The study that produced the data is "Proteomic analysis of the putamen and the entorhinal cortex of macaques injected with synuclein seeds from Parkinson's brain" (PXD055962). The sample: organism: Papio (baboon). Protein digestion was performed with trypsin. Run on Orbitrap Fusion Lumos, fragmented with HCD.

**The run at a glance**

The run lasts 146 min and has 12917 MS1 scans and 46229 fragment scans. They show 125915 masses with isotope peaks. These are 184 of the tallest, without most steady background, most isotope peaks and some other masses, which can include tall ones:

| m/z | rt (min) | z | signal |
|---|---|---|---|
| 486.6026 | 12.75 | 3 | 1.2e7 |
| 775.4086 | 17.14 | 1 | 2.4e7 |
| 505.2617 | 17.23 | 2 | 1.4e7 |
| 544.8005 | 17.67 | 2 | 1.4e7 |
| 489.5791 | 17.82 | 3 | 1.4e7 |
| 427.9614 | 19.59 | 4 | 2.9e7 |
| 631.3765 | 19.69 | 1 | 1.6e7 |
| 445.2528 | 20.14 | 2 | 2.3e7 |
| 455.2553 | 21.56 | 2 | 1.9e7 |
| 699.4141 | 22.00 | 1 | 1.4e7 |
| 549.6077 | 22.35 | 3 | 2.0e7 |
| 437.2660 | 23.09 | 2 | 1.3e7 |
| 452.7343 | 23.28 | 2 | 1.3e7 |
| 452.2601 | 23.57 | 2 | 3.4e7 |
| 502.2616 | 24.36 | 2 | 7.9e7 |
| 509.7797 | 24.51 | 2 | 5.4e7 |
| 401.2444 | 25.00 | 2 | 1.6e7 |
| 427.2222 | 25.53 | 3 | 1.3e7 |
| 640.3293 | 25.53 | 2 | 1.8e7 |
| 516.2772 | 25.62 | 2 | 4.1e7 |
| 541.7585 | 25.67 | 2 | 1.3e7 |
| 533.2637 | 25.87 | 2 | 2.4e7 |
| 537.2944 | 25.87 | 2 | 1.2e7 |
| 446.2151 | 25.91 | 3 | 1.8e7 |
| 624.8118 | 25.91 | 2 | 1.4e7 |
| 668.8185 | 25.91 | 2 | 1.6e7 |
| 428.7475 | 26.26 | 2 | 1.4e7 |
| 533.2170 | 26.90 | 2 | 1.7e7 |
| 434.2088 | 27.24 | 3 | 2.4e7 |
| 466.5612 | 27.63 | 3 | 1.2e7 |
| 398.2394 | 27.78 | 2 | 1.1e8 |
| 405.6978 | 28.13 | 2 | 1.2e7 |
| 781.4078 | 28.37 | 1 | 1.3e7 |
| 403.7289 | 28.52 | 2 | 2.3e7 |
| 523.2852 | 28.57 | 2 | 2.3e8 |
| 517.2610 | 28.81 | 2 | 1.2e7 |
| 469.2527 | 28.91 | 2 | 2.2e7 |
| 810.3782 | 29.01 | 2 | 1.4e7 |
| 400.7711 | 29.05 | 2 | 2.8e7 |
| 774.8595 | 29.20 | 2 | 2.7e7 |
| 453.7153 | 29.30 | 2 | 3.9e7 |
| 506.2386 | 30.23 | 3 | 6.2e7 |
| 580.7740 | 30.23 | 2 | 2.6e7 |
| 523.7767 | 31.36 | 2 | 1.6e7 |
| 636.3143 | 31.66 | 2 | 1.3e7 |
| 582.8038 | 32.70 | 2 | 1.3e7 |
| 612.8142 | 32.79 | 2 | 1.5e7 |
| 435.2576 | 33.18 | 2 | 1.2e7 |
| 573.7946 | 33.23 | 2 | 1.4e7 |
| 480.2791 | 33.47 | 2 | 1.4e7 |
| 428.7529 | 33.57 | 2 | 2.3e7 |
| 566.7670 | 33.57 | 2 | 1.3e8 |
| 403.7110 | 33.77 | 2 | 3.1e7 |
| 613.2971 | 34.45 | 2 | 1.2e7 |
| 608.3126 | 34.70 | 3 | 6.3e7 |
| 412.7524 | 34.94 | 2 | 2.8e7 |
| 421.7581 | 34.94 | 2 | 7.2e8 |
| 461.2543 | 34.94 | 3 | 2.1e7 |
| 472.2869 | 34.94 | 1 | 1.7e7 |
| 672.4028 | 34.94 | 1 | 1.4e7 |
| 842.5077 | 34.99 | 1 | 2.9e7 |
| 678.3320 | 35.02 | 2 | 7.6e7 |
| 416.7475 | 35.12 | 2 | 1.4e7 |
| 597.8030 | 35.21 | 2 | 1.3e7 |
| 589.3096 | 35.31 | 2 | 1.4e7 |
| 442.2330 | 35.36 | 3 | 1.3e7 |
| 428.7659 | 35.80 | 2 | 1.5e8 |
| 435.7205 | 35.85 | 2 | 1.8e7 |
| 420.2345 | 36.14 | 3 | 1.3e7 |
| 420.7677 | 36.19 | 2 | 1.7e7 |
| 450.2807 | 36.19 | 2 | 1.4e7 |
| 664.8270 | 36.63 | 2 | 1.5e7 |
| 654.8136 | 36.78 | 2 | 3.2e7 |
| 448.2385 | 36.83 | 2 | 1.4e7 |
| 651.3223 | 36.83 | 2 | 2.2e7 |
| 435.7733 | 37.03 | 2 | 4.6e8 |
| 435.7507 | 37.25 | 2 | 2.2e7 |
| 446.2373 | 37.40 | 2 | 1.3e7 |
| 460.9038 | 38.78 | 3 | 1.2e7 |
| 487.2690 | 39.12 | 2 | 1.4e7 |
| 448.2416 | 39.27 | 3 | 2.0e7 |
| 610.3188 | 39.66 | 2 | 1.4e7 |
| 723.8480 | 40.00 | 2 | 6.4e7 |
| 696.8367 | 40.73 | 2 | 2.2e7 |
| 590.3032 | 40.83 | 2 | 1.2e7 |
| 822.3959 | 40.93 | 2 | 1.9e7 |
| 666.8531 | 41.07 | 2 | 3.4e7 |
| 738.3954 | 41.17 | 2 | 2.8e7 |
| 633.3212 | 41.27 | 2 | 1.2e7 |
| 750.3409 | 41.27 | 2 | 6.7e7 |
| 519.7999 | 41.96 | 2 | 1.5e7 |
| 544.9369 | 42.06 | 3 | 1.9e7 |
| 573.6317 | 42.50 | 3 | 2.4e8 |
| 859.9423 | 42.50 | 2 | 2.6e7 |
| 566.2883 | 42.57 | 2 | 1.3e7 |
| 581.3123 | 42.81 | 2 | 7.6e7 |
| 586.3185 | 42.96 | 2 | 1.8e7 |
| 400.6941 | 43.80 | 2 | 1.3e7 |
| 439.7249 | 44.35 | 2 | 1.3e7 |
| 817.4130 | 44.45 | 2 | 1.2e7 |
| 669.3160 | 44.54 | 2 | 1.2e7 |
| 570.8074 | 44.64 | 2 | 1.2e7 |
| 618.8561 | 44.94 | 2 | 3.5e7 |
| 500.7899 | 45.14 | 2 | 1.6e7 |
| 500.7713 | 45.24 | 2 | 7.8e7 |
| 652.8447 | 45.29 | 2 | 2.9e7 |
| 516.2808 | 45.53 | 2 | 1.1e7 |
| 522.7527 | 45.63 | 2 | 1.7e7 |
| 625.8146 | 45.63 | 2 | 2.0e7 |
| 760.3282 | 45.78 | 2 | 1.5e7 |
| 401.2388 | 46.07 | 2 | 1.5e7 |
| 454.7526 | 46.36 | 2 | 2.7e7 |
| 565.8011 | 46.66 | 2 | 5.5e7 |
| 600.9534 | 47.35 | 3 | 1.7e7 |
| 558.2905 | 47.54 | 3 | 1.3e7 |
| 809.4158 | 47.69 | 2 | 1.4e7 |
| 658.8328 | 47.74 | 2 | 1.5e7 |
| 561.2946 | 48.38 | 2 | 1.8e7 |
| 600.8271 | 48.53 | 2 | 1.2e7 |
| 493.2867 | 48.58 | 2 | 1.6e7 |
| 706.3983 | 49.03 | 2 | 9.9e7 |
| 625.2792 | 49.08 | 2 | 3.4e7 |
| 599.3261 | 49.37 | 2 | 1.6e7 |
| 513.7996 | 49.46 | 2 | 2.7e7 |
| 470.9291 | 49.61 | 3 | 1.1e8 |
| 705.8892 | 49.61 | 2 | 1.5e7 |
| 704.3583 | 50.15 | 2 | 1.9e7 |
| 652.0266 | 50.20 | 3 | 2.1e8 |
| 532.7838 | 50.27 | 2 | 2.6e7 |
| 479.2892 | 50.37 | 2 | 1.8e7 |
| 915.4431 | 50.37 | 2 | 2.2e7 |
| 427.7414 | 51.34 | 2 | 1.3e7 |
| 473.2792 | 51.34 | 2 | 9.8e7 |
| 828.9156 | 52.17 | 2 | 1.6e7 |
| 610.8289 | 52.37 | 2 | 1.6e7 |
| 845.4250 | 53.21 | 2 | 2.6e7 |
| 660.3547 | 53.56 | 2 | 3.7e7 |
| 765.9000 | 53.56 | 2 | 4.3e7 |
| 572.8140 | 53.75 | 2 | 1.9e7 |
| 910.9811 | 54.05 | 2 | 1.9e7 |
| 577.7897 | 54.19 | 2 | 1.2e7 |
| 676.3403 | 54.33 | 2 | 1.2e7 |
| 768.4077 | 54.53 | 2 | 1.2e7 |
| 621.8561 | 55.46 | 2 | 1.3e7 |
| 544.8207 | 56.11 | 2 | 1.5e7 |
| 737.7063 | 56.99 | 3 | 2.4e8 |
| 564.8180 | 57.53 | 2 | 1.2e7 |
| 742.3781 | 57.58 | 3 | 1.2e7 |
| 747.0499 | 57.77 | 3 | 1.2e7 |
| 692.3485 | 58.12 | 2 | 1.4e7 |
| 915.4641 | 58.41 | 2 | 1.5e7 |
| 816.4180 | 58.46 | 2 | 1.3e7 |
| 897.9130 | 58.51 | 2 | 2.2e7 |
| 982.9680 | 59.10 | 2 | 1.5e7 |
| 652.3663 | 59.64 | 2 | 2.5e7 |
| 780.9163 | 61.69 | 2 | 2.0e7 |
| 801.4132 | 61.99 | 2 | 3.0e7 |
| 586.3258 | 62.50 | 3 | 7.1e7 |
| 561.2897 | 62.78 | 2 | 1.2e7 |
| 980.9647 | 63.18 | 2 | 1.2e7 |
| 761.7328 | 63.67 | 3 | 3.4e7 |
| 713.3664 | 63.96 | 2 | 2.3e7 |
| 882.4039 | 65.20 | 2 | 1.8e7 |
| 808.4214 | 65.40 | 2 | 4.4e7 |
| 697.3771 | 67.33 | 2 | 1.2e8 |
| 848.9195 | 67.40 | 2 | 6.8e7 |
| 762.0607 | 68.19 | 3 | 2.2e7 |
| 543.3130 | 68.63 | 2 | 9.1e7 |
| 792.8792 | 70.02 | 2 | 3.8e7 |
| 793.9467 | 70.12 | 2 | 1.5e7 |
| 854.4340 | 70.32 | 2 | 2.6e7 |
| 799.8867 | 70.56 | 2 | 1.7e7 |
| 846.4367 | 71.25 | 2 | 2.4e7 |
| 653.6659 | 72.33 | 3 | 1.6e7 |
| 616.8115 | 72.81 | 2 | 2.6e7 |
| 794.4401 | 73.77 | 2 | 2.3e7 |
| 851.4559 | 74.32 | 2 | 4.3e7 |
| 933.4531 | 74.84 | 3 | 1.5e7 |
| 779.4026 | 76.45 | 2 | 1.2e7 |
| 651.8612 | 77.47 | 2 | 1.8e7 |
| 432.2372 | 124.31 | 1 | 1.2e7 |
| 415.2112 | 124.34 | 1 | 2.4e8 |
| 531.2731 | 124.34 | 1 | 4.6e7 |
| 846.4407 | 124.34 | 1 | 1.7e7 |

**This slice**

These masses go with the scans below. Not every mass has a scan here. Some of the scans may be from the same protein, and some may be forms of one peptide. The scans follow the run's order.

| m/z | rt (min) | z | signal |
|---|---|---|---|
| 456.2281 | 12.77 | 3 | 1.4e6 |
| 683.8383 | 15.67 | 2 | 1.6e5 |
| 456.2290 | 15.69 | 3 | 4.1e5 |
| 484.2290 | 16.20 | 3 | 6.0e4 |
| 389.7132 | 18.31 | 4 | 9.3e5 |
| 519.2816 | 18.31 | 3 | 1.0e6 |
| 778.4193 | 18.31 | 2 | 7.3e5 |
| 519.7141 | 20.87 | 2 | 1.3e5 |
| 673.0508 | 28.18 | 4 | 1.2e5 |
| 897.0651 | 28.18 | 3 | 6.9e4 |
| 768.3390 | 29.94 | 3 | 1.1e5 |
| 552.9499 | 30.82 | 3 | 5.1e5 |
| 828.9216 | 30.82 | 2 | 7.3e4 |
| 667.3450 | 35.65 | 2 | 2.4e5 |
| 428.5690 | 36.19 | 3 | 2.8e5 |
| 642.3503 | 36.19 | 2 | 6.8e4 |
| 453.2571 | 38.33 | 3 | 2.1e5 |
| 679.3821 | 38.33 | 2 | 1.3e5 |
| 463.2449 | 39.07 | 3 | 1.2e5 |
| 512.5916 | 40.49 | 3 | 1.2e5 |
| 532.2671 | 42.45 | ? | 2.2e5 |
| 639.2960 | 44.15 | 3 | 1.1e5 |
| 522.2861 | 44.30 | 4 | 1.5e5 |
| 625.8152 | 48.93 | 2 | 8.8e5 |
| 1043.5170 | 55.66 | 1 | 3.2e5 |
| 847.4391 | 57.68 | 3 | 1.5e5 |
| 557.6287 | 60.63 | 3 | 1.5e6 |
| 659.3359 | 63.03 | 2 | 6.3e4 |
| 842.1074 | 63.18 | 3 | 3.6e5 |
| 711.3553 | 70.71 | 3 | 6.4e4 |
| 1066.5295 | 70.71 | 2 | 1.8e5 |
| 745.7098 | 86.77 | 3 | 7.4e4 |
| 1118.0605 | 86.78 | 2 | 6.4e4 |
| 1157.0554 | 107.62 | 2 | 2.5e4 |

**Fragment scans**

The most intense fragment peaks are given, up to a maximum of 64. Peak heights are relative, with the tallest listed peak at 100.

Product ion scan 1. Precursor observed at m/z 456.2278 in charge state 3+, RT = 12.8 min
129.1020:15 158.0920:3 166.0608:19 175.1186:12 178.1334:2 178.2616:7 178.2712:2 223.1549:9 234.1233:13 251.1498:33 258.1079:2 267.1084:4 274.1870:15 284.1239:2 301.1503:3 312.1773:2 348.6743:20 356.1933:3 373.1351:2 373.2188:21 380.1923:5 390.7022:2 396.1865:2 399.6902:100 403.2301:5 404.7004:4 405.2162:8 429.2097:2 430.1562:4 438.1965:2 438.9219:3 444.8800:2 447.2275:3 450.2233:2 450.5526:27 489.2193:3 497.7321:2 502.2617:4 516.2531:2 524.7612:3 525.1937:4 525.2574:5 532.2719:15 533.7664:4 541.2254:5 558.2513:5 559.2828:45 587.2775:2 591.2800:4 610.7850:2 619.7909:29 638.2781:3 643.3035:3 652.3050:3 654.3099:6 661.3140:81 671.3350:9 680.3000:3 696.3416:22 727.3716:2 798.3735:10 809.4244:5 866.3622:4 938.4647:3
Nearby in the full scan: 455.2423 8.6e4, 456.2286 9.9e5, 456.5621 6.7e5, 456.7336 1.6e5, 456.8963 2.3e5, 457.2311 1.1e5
Peptide call: KGDQELHGEPTR
Assignment confidence: 99%
Alternative assignments: none in contention
Labelled peaks:
158.09,y1-17
175.12,y1
223.15,int. LH-28
251.15,int. LH
258.11,int. QE
284.12,b3-17
301.15,b3
348.67,y6^2
356.19,y3-17
373.14,int. DQE
373.22,y3
380.19,int. ELH
396.19,b7-17^2
404.70,b7^2
405.22,y7^2
429.21,b4
430.16,int. GDQE
450.22,p-18^3
450.55,p-17^3
489.22,b9-17^2
497.73,b9^2
502.26,y4
524.76,y9-18^2
525.26,y9-17^2
533.77,y9^2
541.23,b5-17
558.25,b5
559.28,y5
591.28,y10^2
610.79,y11-18^2
619.79,y11^2
654.31,b6-17
671.34,b6
696.34,y6
809.42,y7
938.46,y8

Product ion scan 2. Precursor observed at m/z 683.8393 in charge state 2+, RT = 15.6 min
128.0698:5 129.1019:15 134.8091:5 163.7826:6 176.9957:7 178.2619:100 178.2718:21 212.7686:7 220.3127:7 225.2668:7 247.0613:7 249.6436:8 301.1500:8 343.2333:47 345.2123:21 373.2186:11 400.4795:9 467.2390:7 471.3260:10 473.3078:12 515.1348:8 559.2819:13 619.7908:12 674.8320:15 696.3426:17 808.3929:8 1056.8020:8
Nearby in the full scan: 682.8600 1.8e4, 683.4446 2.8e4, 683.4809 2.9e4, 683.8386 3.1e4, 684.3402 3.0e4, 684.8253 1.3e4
The same neutral mass as scan 1, in a different charge state, but 3 min later. Recurring here: that scan's b3, y3, y5, y6 and y11^2.
Peptide call: KGDQELHGEPTR
Assignment confidence: 90%
Alternative assignments: none in contention
Labelled peaks:
301.15,b3
373.22,y3
559.28,y5
619.79,y11^2
674.83,p-18^2
696.34,y6
808.39,b7

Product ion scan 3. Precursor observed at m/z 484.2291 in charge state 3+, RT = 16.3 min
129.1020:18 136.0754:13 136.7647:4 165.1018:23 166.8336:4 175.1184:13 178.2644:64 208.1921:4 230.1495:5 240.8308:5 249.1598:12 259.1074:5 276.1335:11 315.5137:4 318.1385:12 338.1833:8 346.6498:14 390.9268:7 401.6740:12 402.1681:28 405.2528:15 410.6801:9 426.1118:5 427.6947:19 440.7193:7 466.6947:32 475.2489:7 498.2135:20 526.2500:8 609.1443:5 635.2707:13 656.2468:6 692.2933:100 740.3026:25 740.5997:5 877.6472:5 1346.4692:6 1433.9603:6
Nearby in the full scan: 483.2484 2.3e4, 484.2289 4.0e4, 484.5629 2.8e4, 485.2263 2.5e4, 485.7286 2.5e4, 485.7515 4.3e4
Peptide call: unknown

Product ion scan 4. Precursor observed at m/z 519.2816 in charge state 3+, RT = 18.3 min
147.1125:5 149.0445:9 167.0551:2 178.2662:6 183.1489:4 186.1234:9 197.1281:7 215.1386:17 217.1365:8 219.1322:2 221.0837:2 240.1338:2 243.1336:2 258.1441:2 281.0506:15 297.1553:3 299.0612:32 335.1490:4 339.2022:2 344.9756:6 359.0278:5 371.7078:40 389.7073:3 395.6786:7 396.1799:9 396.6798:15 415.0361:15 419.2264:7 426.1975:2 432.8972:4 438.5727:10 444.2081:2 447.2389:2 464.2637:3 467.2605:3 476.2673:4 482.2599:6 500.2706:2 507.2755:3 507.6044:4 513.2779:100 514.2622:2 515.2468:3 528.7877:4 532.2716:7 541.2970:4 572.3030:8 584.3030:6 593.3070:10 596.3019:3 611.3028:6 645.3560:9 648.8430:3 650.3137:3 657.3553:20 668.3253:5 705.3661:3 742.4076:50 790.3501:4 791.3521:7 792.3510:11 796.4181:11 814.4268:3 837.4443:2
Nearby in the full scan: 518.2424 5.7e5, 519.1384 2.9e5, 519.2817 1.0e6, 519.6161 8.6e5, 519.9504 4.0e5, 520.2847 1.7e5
Peptide call: EIKEEGKPLQQEK
Assignment confidence: 99%
Alternative assignments: none in contention
Labelled peaks:
147.11,y1
186.12,int. GK
215.14,a2
243.13,b2
258.14,y2-18
339.20,int. PLQ
371.71,y6^2
438.57,y11^3
444.21,int. KEEG
447.24,b8-18^2
464.26,y8^2
467.26,int. PLQQ
476.27,y12^3
482.26,b4-18
500.27,b4
513.28,p-18^3
514.26,y4-18
515.25,y4-17
528.79,y9^2
532.27,y4
584.30,y10-18^2
593.31,y10^2
596.30,int. PLQQE
611.30,b5-18
645.36,y5
648.84,y11-17^2
657.36,y11^2
668.33,b6-18
705.37,b12^2
742.41,y6
796.42,b7-18
814.43,b7

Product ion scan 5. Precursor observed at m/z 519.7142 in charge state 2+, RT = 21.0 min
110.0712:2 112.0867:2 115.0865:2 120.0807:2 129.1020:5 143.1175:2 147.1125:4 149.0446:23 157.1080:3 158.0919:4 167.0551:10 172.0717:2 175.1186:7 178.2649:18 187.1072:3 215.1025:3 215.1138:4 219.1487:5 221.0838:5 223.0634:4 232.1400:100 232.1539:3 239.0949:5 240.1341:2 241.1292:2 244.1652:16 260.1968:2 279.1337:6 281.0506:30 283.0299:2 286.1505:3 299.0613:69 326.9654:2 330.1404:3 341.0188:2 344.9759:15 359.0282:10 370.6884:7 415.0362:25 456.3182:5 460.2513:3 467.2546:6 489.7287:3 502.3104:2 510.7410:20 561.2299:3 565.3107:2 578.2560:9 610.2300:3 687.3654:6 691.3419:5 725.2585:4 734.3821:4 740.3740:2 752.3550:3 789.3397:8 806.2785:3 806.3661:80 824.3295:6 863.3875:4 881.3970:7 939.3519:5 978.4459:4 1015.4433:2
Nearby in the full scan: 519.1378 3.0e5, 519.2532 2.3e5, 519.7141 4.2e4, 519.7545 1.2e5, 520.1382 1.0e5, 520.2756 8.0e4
Peptide call: VDVDC(pam)C(cam)EK
Assignment confidence: 40%
Alternative assignments: none in contention
Labelled peaks:
129.10,y1-18
147.11,y1
187.11,a2
215.10,b2
610.23,y4
725.26,y5
824.33,y6
939.35,y7

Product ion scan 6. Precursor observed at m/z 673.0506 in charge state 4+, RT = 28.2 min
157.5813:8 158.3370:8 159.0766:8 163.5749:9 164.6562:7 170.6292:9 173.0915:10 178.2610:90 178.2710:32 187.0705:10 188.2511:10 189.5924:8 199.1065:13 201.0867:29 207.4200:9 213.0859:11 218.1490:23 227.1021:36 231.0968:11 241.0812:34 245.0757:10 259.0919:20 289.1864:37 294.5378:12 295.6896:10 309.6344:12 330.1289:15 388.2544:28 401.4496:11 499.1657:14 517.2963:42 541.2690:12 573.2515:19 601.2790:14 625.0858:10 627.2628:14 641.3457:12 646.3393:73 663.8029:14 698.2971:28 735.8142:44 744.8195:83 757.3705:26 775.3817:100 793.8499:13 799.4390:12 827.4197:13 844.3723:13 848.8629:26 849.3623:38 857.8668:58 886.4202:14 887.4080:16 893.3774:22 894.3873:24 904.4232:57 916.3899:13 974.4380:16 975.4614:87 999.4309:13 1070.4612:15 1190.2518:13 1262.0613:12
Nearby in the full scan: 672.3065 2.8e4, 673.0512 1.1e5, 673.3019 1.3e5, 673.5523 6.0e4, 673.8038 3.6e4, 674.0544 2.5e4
Peptide call: EEKEEAAEEKGEEPEAEEEEVAAK
Assignment confidence: 90%
Alternative assignments: none in contention
Labelled peaks:
159.08,int. GE-28
173.09,int. EA-28
187.07,int. GE
199.11,int. EP-28
201.09,int. EA
218.15,y2
227.10,int. EP
231.10,a2
241.08,b2-18
259.09,b2
289.19,y3
330.13,int. EEA
388.25,y4
517.30,y5
601.28,y11^2
627.26,b5-18
646.34,y6
698.30,b6-18
735.81,b13-18^2
744.82,b13^2
757.37,y7-18
775.38,y7
848.86,b15-18^2
849.36,b15-18^2 iso1
857.87,b15^2
886.42,y8-18
887.41,y16^2
893.38,b16^2
904.42,y8
916.39,b8
975.46,y9

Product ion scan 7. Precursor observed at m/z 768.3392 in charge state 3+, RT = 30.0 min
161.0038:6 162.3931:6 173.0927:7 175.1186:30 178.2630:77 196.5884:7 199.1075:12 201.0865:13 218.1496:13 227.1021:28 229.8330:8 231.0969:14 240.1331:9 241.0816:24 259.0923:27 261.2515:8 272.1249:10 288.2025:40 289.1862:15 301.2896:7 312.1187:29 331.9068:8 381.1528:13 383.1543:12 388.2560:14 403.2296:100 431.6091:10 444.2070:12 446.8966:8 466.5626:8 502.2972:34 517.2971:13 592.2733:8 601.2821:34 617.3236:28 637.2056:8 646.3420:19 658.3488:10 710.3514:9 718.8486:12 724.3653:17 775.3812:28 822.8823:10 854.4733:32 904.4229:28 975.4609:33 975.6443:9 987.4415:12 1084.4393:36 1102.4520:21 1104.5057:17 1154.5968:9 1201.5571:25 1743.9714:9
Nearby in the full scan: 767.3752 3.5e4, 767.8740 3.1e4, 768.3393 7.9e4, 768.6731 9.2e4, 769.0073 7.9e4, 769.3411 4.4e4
Compared with scan 6, the neutral mass is about 386.18 Da lighter. The peaks in common include that scan's y3, y4, y5, y6, y7, y8, y9 and y11^2.
Peptide call: EEAAEEKGEEPEAEEEEVAAK
Assignment confidence: 99%
Alternative assignments: none in contention
Labelled peaks:
173.09,int. EA-28
199.11,int. EP-28
201.09,int. EA
218.15,y2
227.10,int. EP
231.10,a2
241.08,b2-18
259.09,b2
272.12,int. EAA
289.19,y3
312.12,b3-18
383.15,b4-18
388.26,y4
444.21,y8-17^2
517.30,y5
592.27,y11-18^2
601.28,y11^2
646.34,y6
775.38,y7
822.88,y15^2
904.42,y8
975.46,y9
987.44,y18^2
1084.44,b10-18
1102.45,b10
1104.51,y10
1201.56,y11

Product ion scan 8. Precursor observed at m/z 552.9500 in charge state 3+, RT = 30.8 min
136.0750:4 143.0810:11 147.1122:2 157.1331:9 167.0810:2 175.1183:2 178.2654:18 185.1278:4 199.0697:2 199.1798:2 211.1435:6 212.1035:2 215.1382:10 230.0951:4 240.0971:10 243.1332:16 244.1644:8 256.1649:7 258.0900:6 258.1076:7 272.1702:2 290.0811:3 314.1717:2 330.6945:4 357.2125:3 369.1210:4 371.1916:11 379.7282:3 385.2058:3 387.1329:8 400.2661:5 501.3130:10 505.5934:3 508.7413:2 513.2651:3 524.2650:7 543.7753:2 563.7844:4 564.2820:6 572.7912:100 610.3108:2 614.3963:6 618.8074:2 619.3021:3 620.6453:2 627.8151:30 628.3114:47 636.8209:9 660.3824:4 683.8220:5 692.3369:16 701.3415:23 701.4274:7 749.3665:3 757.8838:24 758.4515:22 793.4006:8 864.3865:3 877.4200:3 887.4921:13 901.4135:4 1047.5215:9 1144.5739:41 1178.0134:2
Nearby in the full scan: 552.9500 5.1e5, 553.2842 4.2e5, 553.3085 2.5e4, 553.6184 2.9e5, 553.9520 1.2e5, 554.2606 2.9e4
Peptide call: AALEQPC(cam)EGSLTRPK
Assignment confidence: 99%
Alternative assignments: none in contention
Labelled peaks:
143.08,b2
147.11,y1
157.13,int. AL-28
185.13,int. AL
215.14,int. LT
230.10,int. PC(cam)-28
240.10,int. EQ-18
243.13,int. LE
244.16,y2
256.16,b3
258.09,int. PC(cam)
258.11,int. EQ
290.08,int. C(cam)E
314.17,int. ALE
357.21,a4
369.12,int. PC(cam)E-18
371.19,int. LEQ
379.73,y7^2
385.21,b4
387.13,int. PC(cam)E
400.27,y3
501.31,y4
505.59,y13^3
513.27,b5
524.27,y9^2
563.78,y10-18^2
564.28,y10-17^2
572.79,y10^2
614.40,y5
627.82,y11-18^2
628.31,y11-17^2
636.82,y11^2
692.34,y12-18^2
701.34,y12^2
701.43,y6
749.37,y13-17^2
757.88,y13^2
758.45,y7
793.40,y14^2
887.49,y8
1047.52,y9
1144.57,y10

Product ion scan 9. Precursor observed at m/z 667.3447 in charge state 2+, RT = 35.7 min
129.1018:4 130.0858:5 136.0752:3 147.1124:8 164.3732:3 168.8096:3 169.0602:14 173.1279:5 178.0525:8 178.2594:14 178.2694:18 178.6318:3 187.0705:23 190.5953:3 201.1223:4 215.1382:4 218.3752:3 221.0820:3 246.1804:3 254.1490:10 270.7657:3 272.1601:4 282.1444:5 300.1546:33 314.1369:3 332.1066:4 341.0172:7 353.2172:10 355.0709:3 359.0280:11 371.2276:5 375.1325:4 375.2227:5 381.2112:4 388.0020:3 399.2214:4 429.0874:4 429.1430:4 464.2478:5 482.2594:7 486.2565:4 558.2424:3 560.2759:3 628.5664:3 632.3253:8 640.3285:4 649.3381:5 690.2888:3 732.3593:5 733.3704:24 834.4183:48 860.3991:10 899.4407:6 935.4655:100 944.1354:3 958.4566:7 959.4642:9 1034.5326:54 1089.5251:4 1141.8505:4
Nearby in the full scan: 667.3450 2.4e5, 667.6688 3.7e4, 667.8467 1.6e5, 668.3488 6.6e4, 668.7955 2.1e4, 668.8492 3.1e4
Peptide call: EGIVTTTEQEVK
Assignment confidence: 99%
Alternative assignments: none in contention
Labelled peaks:
129.10,y1-18
130.09,y1-17
147.11,y1
169.06,b2-18
173.13,int. VT-28
187.07,b2
201.12,int. VT
246.18,y2
272.16,a3
282.14,b3-18
300.15,b3
371.23,a4
375.22,y3
381.21,b4-18
399.22,b4
482.26,b5-18
486.26,y4-17
632.33,y5
733.37,y6
834.42,y7
935.47,y8
959.46,b9
1034.53,y9

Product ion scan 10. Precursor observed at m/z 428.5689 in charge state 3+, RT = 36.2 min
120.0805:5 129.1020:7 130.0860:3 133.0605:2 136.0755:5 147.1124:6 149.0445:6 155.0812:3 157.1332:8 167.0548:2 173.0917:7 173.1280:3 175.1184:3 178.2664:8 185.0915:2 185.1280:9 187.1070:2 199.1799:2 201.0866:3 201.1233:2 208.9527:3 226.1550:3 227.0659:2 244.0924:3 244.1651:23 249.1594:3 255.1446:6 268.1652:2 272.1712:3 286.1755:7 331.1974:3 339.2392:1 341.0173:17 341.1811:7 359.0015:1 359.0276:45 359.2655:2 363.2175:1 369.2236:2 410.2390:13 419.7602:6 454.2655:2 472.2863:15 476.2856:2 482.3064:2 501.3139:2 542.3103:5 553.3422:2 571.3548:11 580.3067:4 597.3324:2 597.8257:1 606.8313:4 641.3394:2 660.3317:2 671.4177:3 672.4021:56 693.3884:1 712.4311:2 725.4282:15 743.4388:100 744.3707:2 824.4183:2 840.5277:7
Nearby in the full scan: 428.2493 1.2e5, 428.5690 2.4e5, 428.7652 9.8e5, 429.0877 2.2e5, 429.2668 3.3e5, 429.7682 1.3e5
Peptide call: AEDQPIRDVLK
Assignment confidence: 90%
Alternative assignments: none in contention
Labelled peaks:
129.10,y1-18
130.09,y1-17
147.11,y1
173.09,a2
201.09,b2
359.27,y3
476.29,y8-17^2
542.31,y9^2
597.83,y10-18^2
606.83,y10^2
840.53,y7

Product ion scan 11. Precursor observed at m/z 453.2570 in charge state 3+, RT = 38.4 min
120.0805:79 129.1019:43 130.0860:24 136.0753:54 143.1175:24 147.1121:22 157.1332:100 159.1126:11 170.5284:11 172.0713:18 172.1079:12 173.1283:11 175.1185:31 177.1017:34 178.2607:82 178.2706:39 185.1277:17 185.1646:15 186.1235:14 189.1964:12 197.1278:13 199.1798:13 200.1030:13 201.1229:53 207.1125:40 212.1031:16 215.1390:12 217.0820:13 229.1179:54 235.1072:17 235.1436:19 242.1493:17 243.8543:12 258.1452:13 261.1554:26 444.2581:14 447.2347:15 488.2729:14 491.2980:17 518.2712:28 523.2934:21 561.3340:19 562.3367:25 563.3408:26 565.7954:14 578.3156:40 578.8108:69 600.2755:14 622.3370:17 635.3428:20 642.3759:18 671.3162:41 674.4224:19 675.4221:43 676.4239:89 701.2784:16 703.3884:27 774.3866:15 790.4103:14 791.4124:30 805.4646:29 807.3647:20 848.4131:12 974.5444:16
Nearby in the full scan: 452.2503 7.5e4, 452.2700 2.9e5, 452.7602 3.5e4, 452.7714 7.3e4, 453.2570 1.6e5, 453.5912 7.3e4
Peptide call: ALQASALK(cam)AWGGK
Assignment confidence: 90%
Alternative assignments: none in contention
Labelled peaks:
129.10,y1-18
130.09,y1-17
147.11,y1
157.13,a2
185.13,b2
186.12,y2-18
261.16,y3
444.26,y8^2
447.23,y4
518.27,y5
523.29,y10^2
578.32,y11-18^2
578.81,y11-17^2
703.39,y6
974.54,y9

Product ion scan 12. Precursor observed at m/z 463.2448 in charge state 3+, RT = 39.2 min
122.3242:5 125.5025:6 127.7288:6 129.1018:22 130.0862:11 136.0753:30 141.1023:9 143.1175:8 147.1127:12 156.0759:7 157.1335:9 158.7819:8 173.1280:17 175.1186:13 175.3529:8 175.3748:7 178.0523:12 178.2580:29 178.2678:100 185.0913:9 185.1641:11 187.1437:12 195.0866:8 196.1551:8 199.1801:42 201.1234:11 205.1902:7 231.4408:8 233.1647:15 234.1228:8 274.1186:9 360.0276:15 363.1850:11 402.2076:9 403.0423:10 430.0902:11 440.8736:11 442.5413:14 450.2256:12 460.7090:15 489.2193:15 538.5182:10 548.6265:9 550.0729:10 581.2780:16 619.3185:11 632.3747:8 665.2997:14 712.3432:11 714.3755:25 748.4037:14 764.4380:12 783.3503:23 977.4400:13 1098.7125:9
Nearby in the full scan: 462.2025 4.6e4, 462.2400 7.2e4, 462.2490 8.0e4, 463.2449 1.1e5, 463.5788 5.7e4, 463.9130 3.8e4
Peptide call: IIALGHSGFETDK
Assignment confidence: 99%
Alternative assignments: none in contention
Labelled peaks:
129.10,y1-18
130.09,y1-17
147.11,y1
199.18,a2
363.19,y3
460.71,y8^2
489.22,y9^2
581.28,y11^2
783.35,y7
977.44,y9

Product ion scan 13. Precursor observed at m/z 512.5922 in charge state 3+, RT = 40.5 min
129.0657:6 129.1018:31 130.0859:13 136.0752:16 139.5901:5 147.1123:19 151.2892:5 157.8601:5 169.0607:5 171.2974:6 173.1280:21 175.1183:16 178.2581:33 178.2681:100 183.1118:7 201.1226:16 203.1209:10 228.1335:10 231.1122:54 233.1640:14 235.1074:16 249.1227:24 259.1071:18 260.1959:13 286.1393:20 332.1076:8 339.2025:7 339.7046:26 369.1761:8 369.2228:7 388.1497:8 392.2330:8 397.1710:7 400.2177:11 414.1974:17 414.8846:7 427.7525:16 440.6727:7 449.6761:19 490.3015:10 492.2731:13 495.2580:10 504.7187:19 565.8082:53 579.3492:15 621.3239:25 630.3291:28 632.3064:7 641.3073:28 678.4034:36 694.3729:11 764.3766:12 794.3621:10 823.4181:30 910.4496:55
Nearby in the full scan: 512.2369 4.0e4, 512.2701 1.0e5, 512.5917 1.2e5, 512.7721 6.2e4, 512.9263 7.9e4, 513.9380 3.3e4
Peptide call: EFEFEAHRPFVK
Assignment confidence: 99%
Alternative assignments: none in contention
Labelled peaks:
129.10,y1-18
130.09,y1-17
147.11,y1
249.12,a2
259.11,b2-18
388.15,b3-18
392.23,y6^2
427.75,y7^2
490.30,y4
492.27,y8^2
565.81,y9^2
621.32,y10-18^2
630.33,y10^2
Probable second peptide in the scan: LSEDYGVLK/2 at m/z 512.27, with b2 201.12, y2 260.20, y5 579.35, y6 694.37, y7 823.42, y8 910.45

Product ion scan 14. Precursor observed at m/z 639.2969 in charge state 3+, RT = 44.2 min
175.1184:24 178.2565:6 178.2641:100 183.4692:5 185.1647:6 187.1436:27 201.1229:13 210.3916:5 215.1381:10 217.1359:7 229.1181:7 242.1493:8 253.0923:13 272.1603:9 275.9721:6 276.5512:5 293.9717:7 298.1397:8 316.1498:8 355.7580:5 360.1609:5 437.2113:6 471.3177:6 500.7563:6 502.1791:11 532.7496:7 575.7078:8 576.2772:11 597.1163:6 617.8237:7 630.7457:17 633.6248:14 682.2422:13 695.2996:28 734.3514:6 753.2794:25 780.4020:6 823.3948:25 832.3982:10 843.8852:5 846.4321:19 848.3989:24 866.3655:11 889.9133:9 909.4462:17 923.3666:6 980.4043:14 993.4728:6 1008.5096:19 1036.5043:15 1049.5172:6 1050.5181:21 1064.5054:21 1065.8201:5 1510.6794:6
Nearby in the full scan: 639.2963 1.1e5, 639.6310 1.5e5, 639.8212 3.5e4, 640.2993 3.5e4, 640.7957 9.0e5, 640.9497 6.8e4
Peptide call: HDNAEDALNLKEEFDR
Assignment confidence: 99%
Alternative assignments: none in contention
Labelled peaks:
175.12,y1
253.09,b2
437.21,y3
617.82,y10^2
633.62,p-17^3
682.24,b6
695.30,y5
753.28,b7
823.39,y6
832.40,y14^2
866.37,b8
889.91,y15^2
980.40,b9
1050.52,y8

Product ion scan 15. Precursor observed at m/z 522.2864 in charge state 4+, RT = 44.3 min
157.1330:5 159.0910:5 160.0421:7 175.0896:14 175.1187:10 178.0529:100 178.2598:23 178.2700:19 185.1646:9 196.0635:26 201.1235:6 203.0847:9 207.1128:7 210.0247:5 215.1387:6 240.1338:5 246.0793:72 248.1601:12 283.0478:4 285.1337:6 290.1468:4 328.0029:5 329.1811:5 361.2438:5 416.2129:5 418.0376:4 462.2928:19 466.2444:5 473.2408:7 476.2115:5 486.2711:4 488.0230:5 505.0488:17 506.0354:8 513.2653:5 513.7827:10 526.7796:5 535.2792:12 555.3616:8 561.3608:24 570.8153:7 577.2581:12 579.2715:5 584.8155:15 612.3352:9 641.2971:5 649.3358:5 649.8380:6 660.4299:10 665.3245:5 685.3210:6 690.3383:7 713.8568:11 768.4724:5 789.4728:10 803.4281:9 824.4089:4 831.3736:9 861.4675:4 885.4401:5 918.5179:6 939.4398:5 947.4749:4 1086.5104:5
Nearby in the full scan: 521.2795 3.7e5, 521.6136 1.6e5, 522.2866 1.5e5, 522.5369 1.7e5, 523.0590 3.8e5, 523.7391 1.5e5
Peptide call: KAESPVKEEAVEEVVTITK
Assignment confidence: 99%
Alternative assignments: none in contention
Labelled peaks:
248.16,y2
329.18,b3
361.24,y3
416.21,b4
462.29,y4
513.27,b5
535.28,b10^2
561.36,y5
584.82,b11^2
612.34,b6
649.34,b12^2
649.84,b12^2 iso1
660.43,y6
713.86,b13^2
789.47,y7
918.52,y8

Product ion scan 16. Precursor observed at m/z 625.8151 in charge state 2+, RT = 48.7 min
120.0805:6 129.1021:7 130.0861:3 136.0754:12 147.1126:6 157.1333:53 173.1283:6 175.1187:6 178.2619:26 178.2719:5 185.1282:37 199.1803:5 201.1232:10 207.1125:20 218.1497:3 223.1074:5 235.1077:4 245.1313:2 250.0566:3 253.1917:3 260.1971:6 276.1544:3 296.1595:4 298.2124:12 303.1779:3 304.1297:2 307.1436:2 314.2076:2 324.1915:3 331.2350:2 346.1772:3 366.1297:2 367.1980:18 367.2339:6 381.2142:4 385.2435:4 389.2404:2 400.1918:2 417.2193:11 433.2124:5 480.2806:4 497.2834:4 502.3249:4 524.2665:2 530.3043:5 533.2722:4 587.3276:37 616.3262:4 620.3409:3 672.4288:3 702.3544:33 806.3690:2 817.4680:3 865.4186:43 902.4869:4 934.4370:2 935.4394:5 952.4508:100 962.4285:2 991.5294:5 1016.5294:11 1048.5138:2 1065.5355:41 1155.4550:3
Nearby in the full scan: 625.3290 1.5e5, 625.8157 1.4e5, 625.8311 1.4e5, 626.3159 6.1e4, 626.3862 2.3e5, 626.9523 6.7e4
Peptide call: SFNDDAVLIEK
Assignment confidence: 90%
Alternative assignments: none in contention
Labelled peaks:
120.08,imm F
129.10,y1-18
130.09,y1-17
147.11,y1
207.11,a2
235.11,b2
276.15,y2
389.24,y3
502.32,y4
672.43,y6
902.49,y8
1016.53,y9
Probable second peptide in the scan: ALLSYDGLNQR/2 at m/z 625.33, with y1 175.12, b2 185.13, b3 298.21, y2 303.18, b4 385.24, y3 417.22, y4 530.30, y5 587.33, y6 702.35, y7 865.42, y8 952.45, y9 1065.54

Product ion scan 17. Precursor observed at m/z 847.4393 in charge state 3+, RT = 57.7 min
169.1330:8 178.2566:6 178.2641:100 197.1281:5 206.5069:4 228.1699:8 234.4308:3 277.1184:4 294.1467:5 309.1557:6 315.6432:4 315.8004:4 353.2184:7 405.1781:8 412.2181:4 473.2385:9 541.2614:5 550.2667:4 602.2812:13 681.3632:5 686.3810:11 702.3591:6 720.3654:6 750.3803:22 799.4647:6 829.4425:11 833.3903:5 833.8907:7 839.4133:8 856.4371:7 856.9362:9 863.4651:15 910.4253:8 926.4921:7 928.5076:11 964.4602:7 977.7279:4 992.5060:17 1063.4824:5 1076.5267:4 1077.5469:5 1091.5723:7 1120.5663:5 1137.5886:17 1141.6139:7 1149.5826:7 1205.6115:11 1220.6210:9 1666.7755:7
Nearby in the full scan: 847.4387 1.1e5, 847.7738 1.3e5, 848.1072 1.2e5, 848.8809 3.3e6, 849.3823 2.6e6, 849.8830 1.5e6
Peptide call: VKPVFEEPPNPTNVEISLQQM(ox)K
Assignment confidence: 99%
Alternative assignments: none in contention
Labelled peaks:
228.17,b2
277.12,y2-17
294.15,y2
309.16,int. PPN
405.18,y3-17
412.22,int. PTNV
473.24,int. PVFE
541.26,int. PTNVE
550.27,y4
602.28,int. PVFEE
686.38,y6-64
702.36,y12^2
750.38,y6
799.46,y7-64
829.44,b7
839.41,b15^2
856.44,y15^2
856.94,y15^2 iso1
863.47,y7
926.49,b8
928.51,y8-64
992.51,y8
1091.57,y9
1120.57,b10-17
1137.59,b10
1141.61,y10-64
1205.61,y10

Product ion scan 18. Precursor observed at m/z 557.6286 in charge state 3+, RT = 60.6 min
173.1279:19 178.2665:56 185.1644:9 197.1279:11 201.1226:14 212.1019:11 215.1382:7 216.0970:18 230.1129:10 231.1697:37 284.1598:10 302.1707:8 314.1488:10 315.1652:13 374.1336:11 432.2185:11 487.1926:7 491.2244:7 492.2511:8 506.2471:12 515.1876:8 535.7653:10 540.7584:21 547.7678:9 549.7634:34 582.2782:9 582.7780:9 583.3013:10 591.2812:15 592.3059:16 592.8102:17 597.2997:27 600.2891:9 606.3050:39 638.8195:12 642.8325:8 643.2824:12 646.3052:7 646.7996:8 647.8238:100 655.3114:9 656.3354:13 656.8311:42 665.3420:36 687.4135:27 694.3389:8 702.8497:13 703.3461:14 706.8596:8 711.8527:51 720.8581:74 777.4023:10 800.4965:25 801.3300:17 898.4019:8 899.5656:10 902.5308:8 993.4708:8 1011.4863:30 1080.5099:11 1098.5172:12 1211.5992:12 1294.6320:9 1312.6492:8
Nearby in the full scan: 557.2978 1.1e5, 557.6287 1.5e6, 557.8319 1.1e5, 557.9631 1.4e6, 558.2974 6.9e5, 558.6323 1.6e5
Peptide call: FDDHKGPTISLTQIV
Assignment confidence: 99%
Alternative assignments: none in contention
Labelled peaks:
173.13,int. IS-28
197.13,int. TI-18
201.12,int. IS
212.10,int. TQ-18
215.14,int. TI
230.11,int. TQ
231.17,y2
284.16,int. TIS-18
302.17,int. TIS
487.19,a4
506.25,b9^2
515.19,b4
540.76,b10-18^2
549.76,b10^2
597.30,b11-18^2
606.31,b11^2
643.28,b5
647.82,b12-18^2
656.83,b12^2
711.85,b13-18^2
720.86,b13^2
777.40,b14^2
898.40,b8
993.47,b9-18
1011.49,b9
1080.51,b10-18
1098.52,b10
1211.60,b11
1294.63,b12-18
1312.65,b12
Probable second peptide in the scan: TNVIQSLLAR/2 at m/z 557.83, with b2 216.10, b3 315.17, y6 687.41, y7 800.50, y8 899.57

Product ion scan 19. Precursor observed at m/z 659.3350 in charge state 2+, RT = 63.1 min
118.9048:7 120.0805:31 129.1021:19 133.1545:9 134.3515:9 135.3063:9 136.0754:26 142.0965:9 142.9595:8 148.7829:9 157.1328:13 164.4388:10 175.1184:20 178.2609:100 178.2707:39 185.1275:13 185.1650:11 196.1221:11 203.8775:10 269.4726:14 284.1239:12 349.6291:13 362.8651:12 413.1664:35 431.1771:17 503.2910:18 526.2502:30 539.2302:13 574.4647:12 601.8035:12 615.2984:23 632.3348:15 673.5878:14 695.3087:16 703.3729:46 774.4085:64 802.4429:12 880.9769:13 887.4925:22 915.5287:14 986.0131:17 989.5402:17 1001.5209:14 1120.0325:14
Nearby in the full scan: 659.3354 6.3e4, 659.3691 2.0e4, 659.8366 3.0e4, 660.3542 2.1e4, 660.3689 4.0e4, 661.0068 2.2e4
Peptide call: (ac)-SAETLAAEAVASR
Assignment confidence: 99%
Alternative assignments: none in contention
Labelled peaks:
175.12,y1
413.17,b4-18
431.18,b4
503.29,y5
526.25,b5-18
615.30,b6
632.33,y6
703.37,y7
774.41,y8
887.49,y9

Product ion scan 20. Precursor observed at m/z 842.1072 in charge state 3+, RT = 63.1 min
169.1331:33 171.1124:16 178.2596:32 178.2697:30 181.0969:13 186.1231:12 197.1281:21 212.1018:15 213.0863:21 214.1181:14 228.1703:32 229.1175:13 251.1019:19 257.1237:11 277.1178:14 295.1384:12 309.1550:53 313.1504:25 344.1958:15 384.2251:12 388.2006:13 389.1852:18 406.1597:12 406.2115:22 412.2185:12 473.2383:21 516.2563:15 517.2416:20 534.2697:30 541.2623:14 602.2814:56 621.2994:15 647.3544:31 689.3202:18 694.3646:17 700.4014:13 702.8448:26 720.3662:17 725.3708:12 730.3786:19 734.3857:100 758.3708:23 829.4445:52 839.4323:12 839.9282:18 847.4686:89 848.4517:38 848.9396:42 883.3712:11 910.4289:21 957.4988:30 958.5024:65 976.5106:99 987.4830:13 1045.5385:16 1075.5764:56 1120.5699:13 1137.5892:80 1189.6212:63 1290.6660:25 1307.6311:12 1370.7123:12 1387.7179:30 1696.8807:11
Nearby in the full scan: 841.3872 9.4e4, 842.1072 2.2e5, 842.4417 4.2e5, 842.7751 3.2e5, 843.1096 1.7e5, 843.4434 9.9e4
Compared with scan 17, this peptide measures about 16.00 Da lighter. The peaks in common include scan 17's b2, b7, b10 and b15^2. Shifted by that mass: scan 17's y4 to 534.27, y6 to 734.39, y7 to 847.47, y8 to 976.51, y9 to 1075.58.
Peptide call: VKPVFEEPPNPTNVEISLQQMK
Assignment confidence: 99%
Alternative assignments: none in contention
Labelled peaks:
169.13,int. PV-28
186.12,int. NV-28
197.13,int. PV
212.10,int. PN
214.12,int. NV
228.17,b2
229.12,int. VE
257.12,int. QQ
277.12,int. FE
295.14,int. NPT-18
309.16,int. PPN
313.15,int. NPT
344.20,int. PVF
388.20,y3-18
389.19,y3-17
406.16,int. FEE
406.21,y3
412.22,int. PTNV
473.24,int. PVFE
516.26,y4-18
517.24,y4-17
534.27,y4
541.26,int. PTNVE
602.28,int. PVFEE
621.30,int. PPNPTN
647.35,y5
694.36,y12^2
700.40,b6
725.37,b13^2
734.39,y6
829.44,b7
839.43,b15^2
839.93,y15-17^2
847.47,y7
958.50,y8-18
976.51,y8
1075.58,y9
1120.57,b10-17
1137.59,b10
1189.62,y10
1290.67,y11
1387.72,y12

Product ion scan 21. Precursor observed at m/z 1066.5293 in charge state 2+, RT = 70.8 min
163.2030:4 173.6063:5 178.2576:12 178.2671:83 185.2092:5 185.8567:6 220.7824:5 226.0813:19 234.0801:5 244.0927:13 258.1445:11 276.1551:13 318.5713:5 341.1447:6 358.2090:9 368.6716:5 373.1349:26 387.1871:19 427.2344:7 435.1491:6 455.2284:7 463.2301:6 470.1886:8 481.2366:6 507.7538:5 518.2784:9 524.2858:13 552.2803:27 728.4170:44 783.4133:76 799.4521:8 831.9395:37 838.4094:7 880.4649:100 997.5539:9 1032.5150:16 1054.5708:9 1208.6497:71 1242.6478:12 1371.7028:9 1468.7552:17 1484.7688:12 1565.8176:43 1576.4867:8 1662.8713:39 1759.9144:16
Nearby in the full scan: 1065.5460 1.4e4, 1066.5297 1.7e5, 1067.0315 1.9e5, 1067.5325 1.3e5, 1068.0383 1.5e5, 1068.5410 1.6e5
Peptide call: (ac)-SNEPPPPYPGGPTAPLLEEK
Assignment confidence: 99%
Alternative assignments: none in contention
Labelled peaks:
226.08,b2-18
244.09,b2
258.14,y2-18
276.16,y2
341.14,int. NEP
373.13,b3
387.19,y3-18
455.23,int. PPPY
470.19,b4
481.24,int. PGGPTA
518.28,y4
552.28,int. PPPPY
728.42,y6
783.41,y15^2
799.45,y7
831.94,y16^2
880.46,y17^2
997.55,y9
1054.57,y10
1208.65,y12
1371.70,y13
1468.76,y14
1565.82,y15
1662.87,y16
1759.91,y17

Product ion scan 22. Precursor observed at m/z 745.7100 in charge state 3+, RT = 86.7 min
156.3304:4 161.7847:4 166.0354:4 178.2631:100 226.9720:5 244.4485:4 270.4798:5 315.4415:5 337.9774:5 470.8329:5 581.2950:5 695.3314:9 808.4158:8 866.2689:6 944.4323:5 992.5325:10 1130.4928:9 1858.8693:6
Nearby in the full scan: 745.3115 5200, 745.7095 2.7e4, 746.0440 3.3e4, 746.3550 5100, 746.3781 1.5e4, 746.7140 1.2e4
Peptide call: EAGIEPGPDTYLALLNAYAEK
Assignment confidence: 90%
Alternative assignments: none in contention
Labelled peaks:
581.30,y5
695.33,y6
808.42,y7
992.53,y9
1130.49,b11

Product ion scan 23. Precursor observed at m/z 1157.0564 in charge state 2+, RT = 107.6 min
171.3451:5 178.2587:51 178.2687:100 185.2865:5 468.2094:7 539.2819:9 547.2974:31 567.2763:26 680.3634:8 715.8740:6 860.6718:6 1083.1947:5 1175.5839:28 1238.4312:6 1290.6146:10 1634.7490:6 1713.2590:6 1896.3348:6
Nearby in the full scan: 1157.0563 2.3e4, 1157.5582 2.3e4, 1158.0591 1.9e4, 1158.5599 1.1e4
Peptide call: (pyro)-QLENVLDDLDPESAMLPAGFR
Assignment confidence: 90%
Alternative assignments: none in contention
Labelled peaks:
468.21,b4
539.28,a5
547.30,y5
567.28,b5
680.36,b6
1175.58,y11
1290.61,y12

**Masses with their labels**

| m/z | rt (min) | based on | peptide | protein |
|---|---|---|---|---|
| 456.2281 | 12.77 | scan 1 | KGDQELHGEPTR | Cell adhesion molecule 3 (A0A096NQF2) |
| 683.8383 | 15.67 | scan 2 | KGDQELHGEPTR | Cell adhesion molecule 3 (A0A096NQF2) |
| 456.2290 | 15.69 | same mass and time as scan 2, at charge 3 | KGDQELHGEPTR | Cell adhesion molecule 3 (A0A096NQF2) |
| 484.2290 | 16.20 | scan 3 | unknown | - |
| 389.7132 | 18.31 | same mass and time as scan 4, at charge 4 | EIKEEGKPLQQEK | NEFM |
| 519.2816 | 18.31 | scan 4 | EIKEEGKPLQQEK | NEFM |
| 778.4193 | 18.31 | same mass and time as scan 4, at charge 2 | EIKEEGKPLQQEK | NEFM |
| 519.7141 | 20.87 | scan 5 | VDVDC(pam)C(cam)EK (only a guess) | LY6H, if the peptide is right |
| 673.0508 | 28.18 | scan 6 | EEKEEAAEEKGEEPEAEEEEVAAK | NEFM |
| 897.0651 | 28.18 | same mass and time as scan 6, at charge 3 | EEKEEAAEEKGEEPEAEEEEVAAK | NEFM |
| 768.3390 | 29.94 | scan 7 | EEAAEEKGEEPEAEEEEVAAK | NEFM |
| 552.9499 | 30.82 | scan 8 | AALEQPC(cam)EGSLTRPK | CPLX2 |
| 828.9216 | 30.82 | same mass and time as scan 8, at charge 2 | AALEQPC(cam)EGSLTRPK | CPLX2 |
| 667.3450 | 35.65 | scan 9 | EGIVTTTEQEVK | TRAP1 |
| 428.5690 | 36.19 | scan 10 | AEDQPIRDVLK | LRPPRC |
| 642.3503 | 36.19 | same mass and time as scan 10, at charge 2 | AEDQPIRDVLK | LRPPRC |
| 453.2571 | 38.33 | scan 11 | ALQASALK(cam)AWGGK | Fructose-bisphosphate aldolase (A0A2I3LTA4) |
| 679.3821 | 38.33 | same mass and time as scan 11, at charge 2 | ALQASALK(cam)AWGGK | Fructose-bisphosphate aldolase (A0A2I3LTA4) |
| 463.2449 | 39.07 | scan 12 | IIALGHSGFETDK | NT5E |
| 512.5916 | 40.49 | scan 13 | EFEFEAHRPFVK | SCN3B |
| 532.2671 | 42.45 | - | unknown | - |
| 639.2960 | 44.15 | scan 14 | HDNAEDALNLKEEFDR | LRPPRC |
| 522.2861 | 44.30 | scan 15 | KAESPVKEEAVEEVVTITK | NEFM |
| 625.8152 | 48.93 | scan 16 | SFNDDAVLIEK | MCCC1 |
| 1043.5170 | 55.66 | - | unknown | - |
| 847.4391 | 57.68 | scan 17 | VKPVFEEPPNPTNVEISLQQM(ox)K | TMOD2 |
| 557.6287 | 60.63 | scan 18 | FDDHKGPTISLTQIV | ATP6AP1 |
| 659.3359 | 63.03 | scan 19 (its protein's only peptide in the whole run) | (ac)-SAETLAAEAVASR | TARS3 (rests on one peptide) |
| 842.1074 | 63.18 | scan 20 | VKPVFEEPPNPTNVEISLQQMK | TMOD2 |
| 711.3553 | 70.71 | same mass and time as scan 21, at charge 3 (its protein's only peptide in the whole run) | (ac)-SNEPPPPYPGGPTAPLLEEK | CDIP1 (rests on one peptide) |
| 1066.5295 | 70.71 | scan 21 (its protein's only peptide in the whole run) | (ac)-SNEPPPPYPGGPTAPLLEEK | CDIP1 (rests on one peptide) |
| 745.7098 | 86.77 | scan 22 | EAGIEPGPDTYLALLNAYAEK | LRPPRC |
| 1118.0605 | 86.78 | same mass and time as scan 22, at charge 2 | EAGIEPGPDTYLALLNAYAEK | LRPPRC |
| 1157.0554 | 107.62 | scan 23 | (pyro)-QLENVLDDLDPESAMLPAGFR | TMOD2 |

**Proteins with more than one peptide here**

- Scans 4, 6, 7 and 15: 4 peptides of Neurofilament medium polypeptide (NEFM, A0A2I3LY52, Papio anubis). These scans cover residues 487-510, 697-715 and 724-736 of its 880 residues.
- Scans 10, 14 and 22: 3 peptides of Leucine-rich PPR motif-containing protein, mitochondrial (LRPPRC, A0A096N260, Papio anubis). These scans cover residues 324-344, 737-747 and 788-803 of its 1461 residues.
- Scans 17, 20 and 23: 2 peptides of Tropomodulin 2 (TMOD2, A0A096NM39, Papio anubis). These scans cover residues 31-51 and 172-193 of its 351 residues.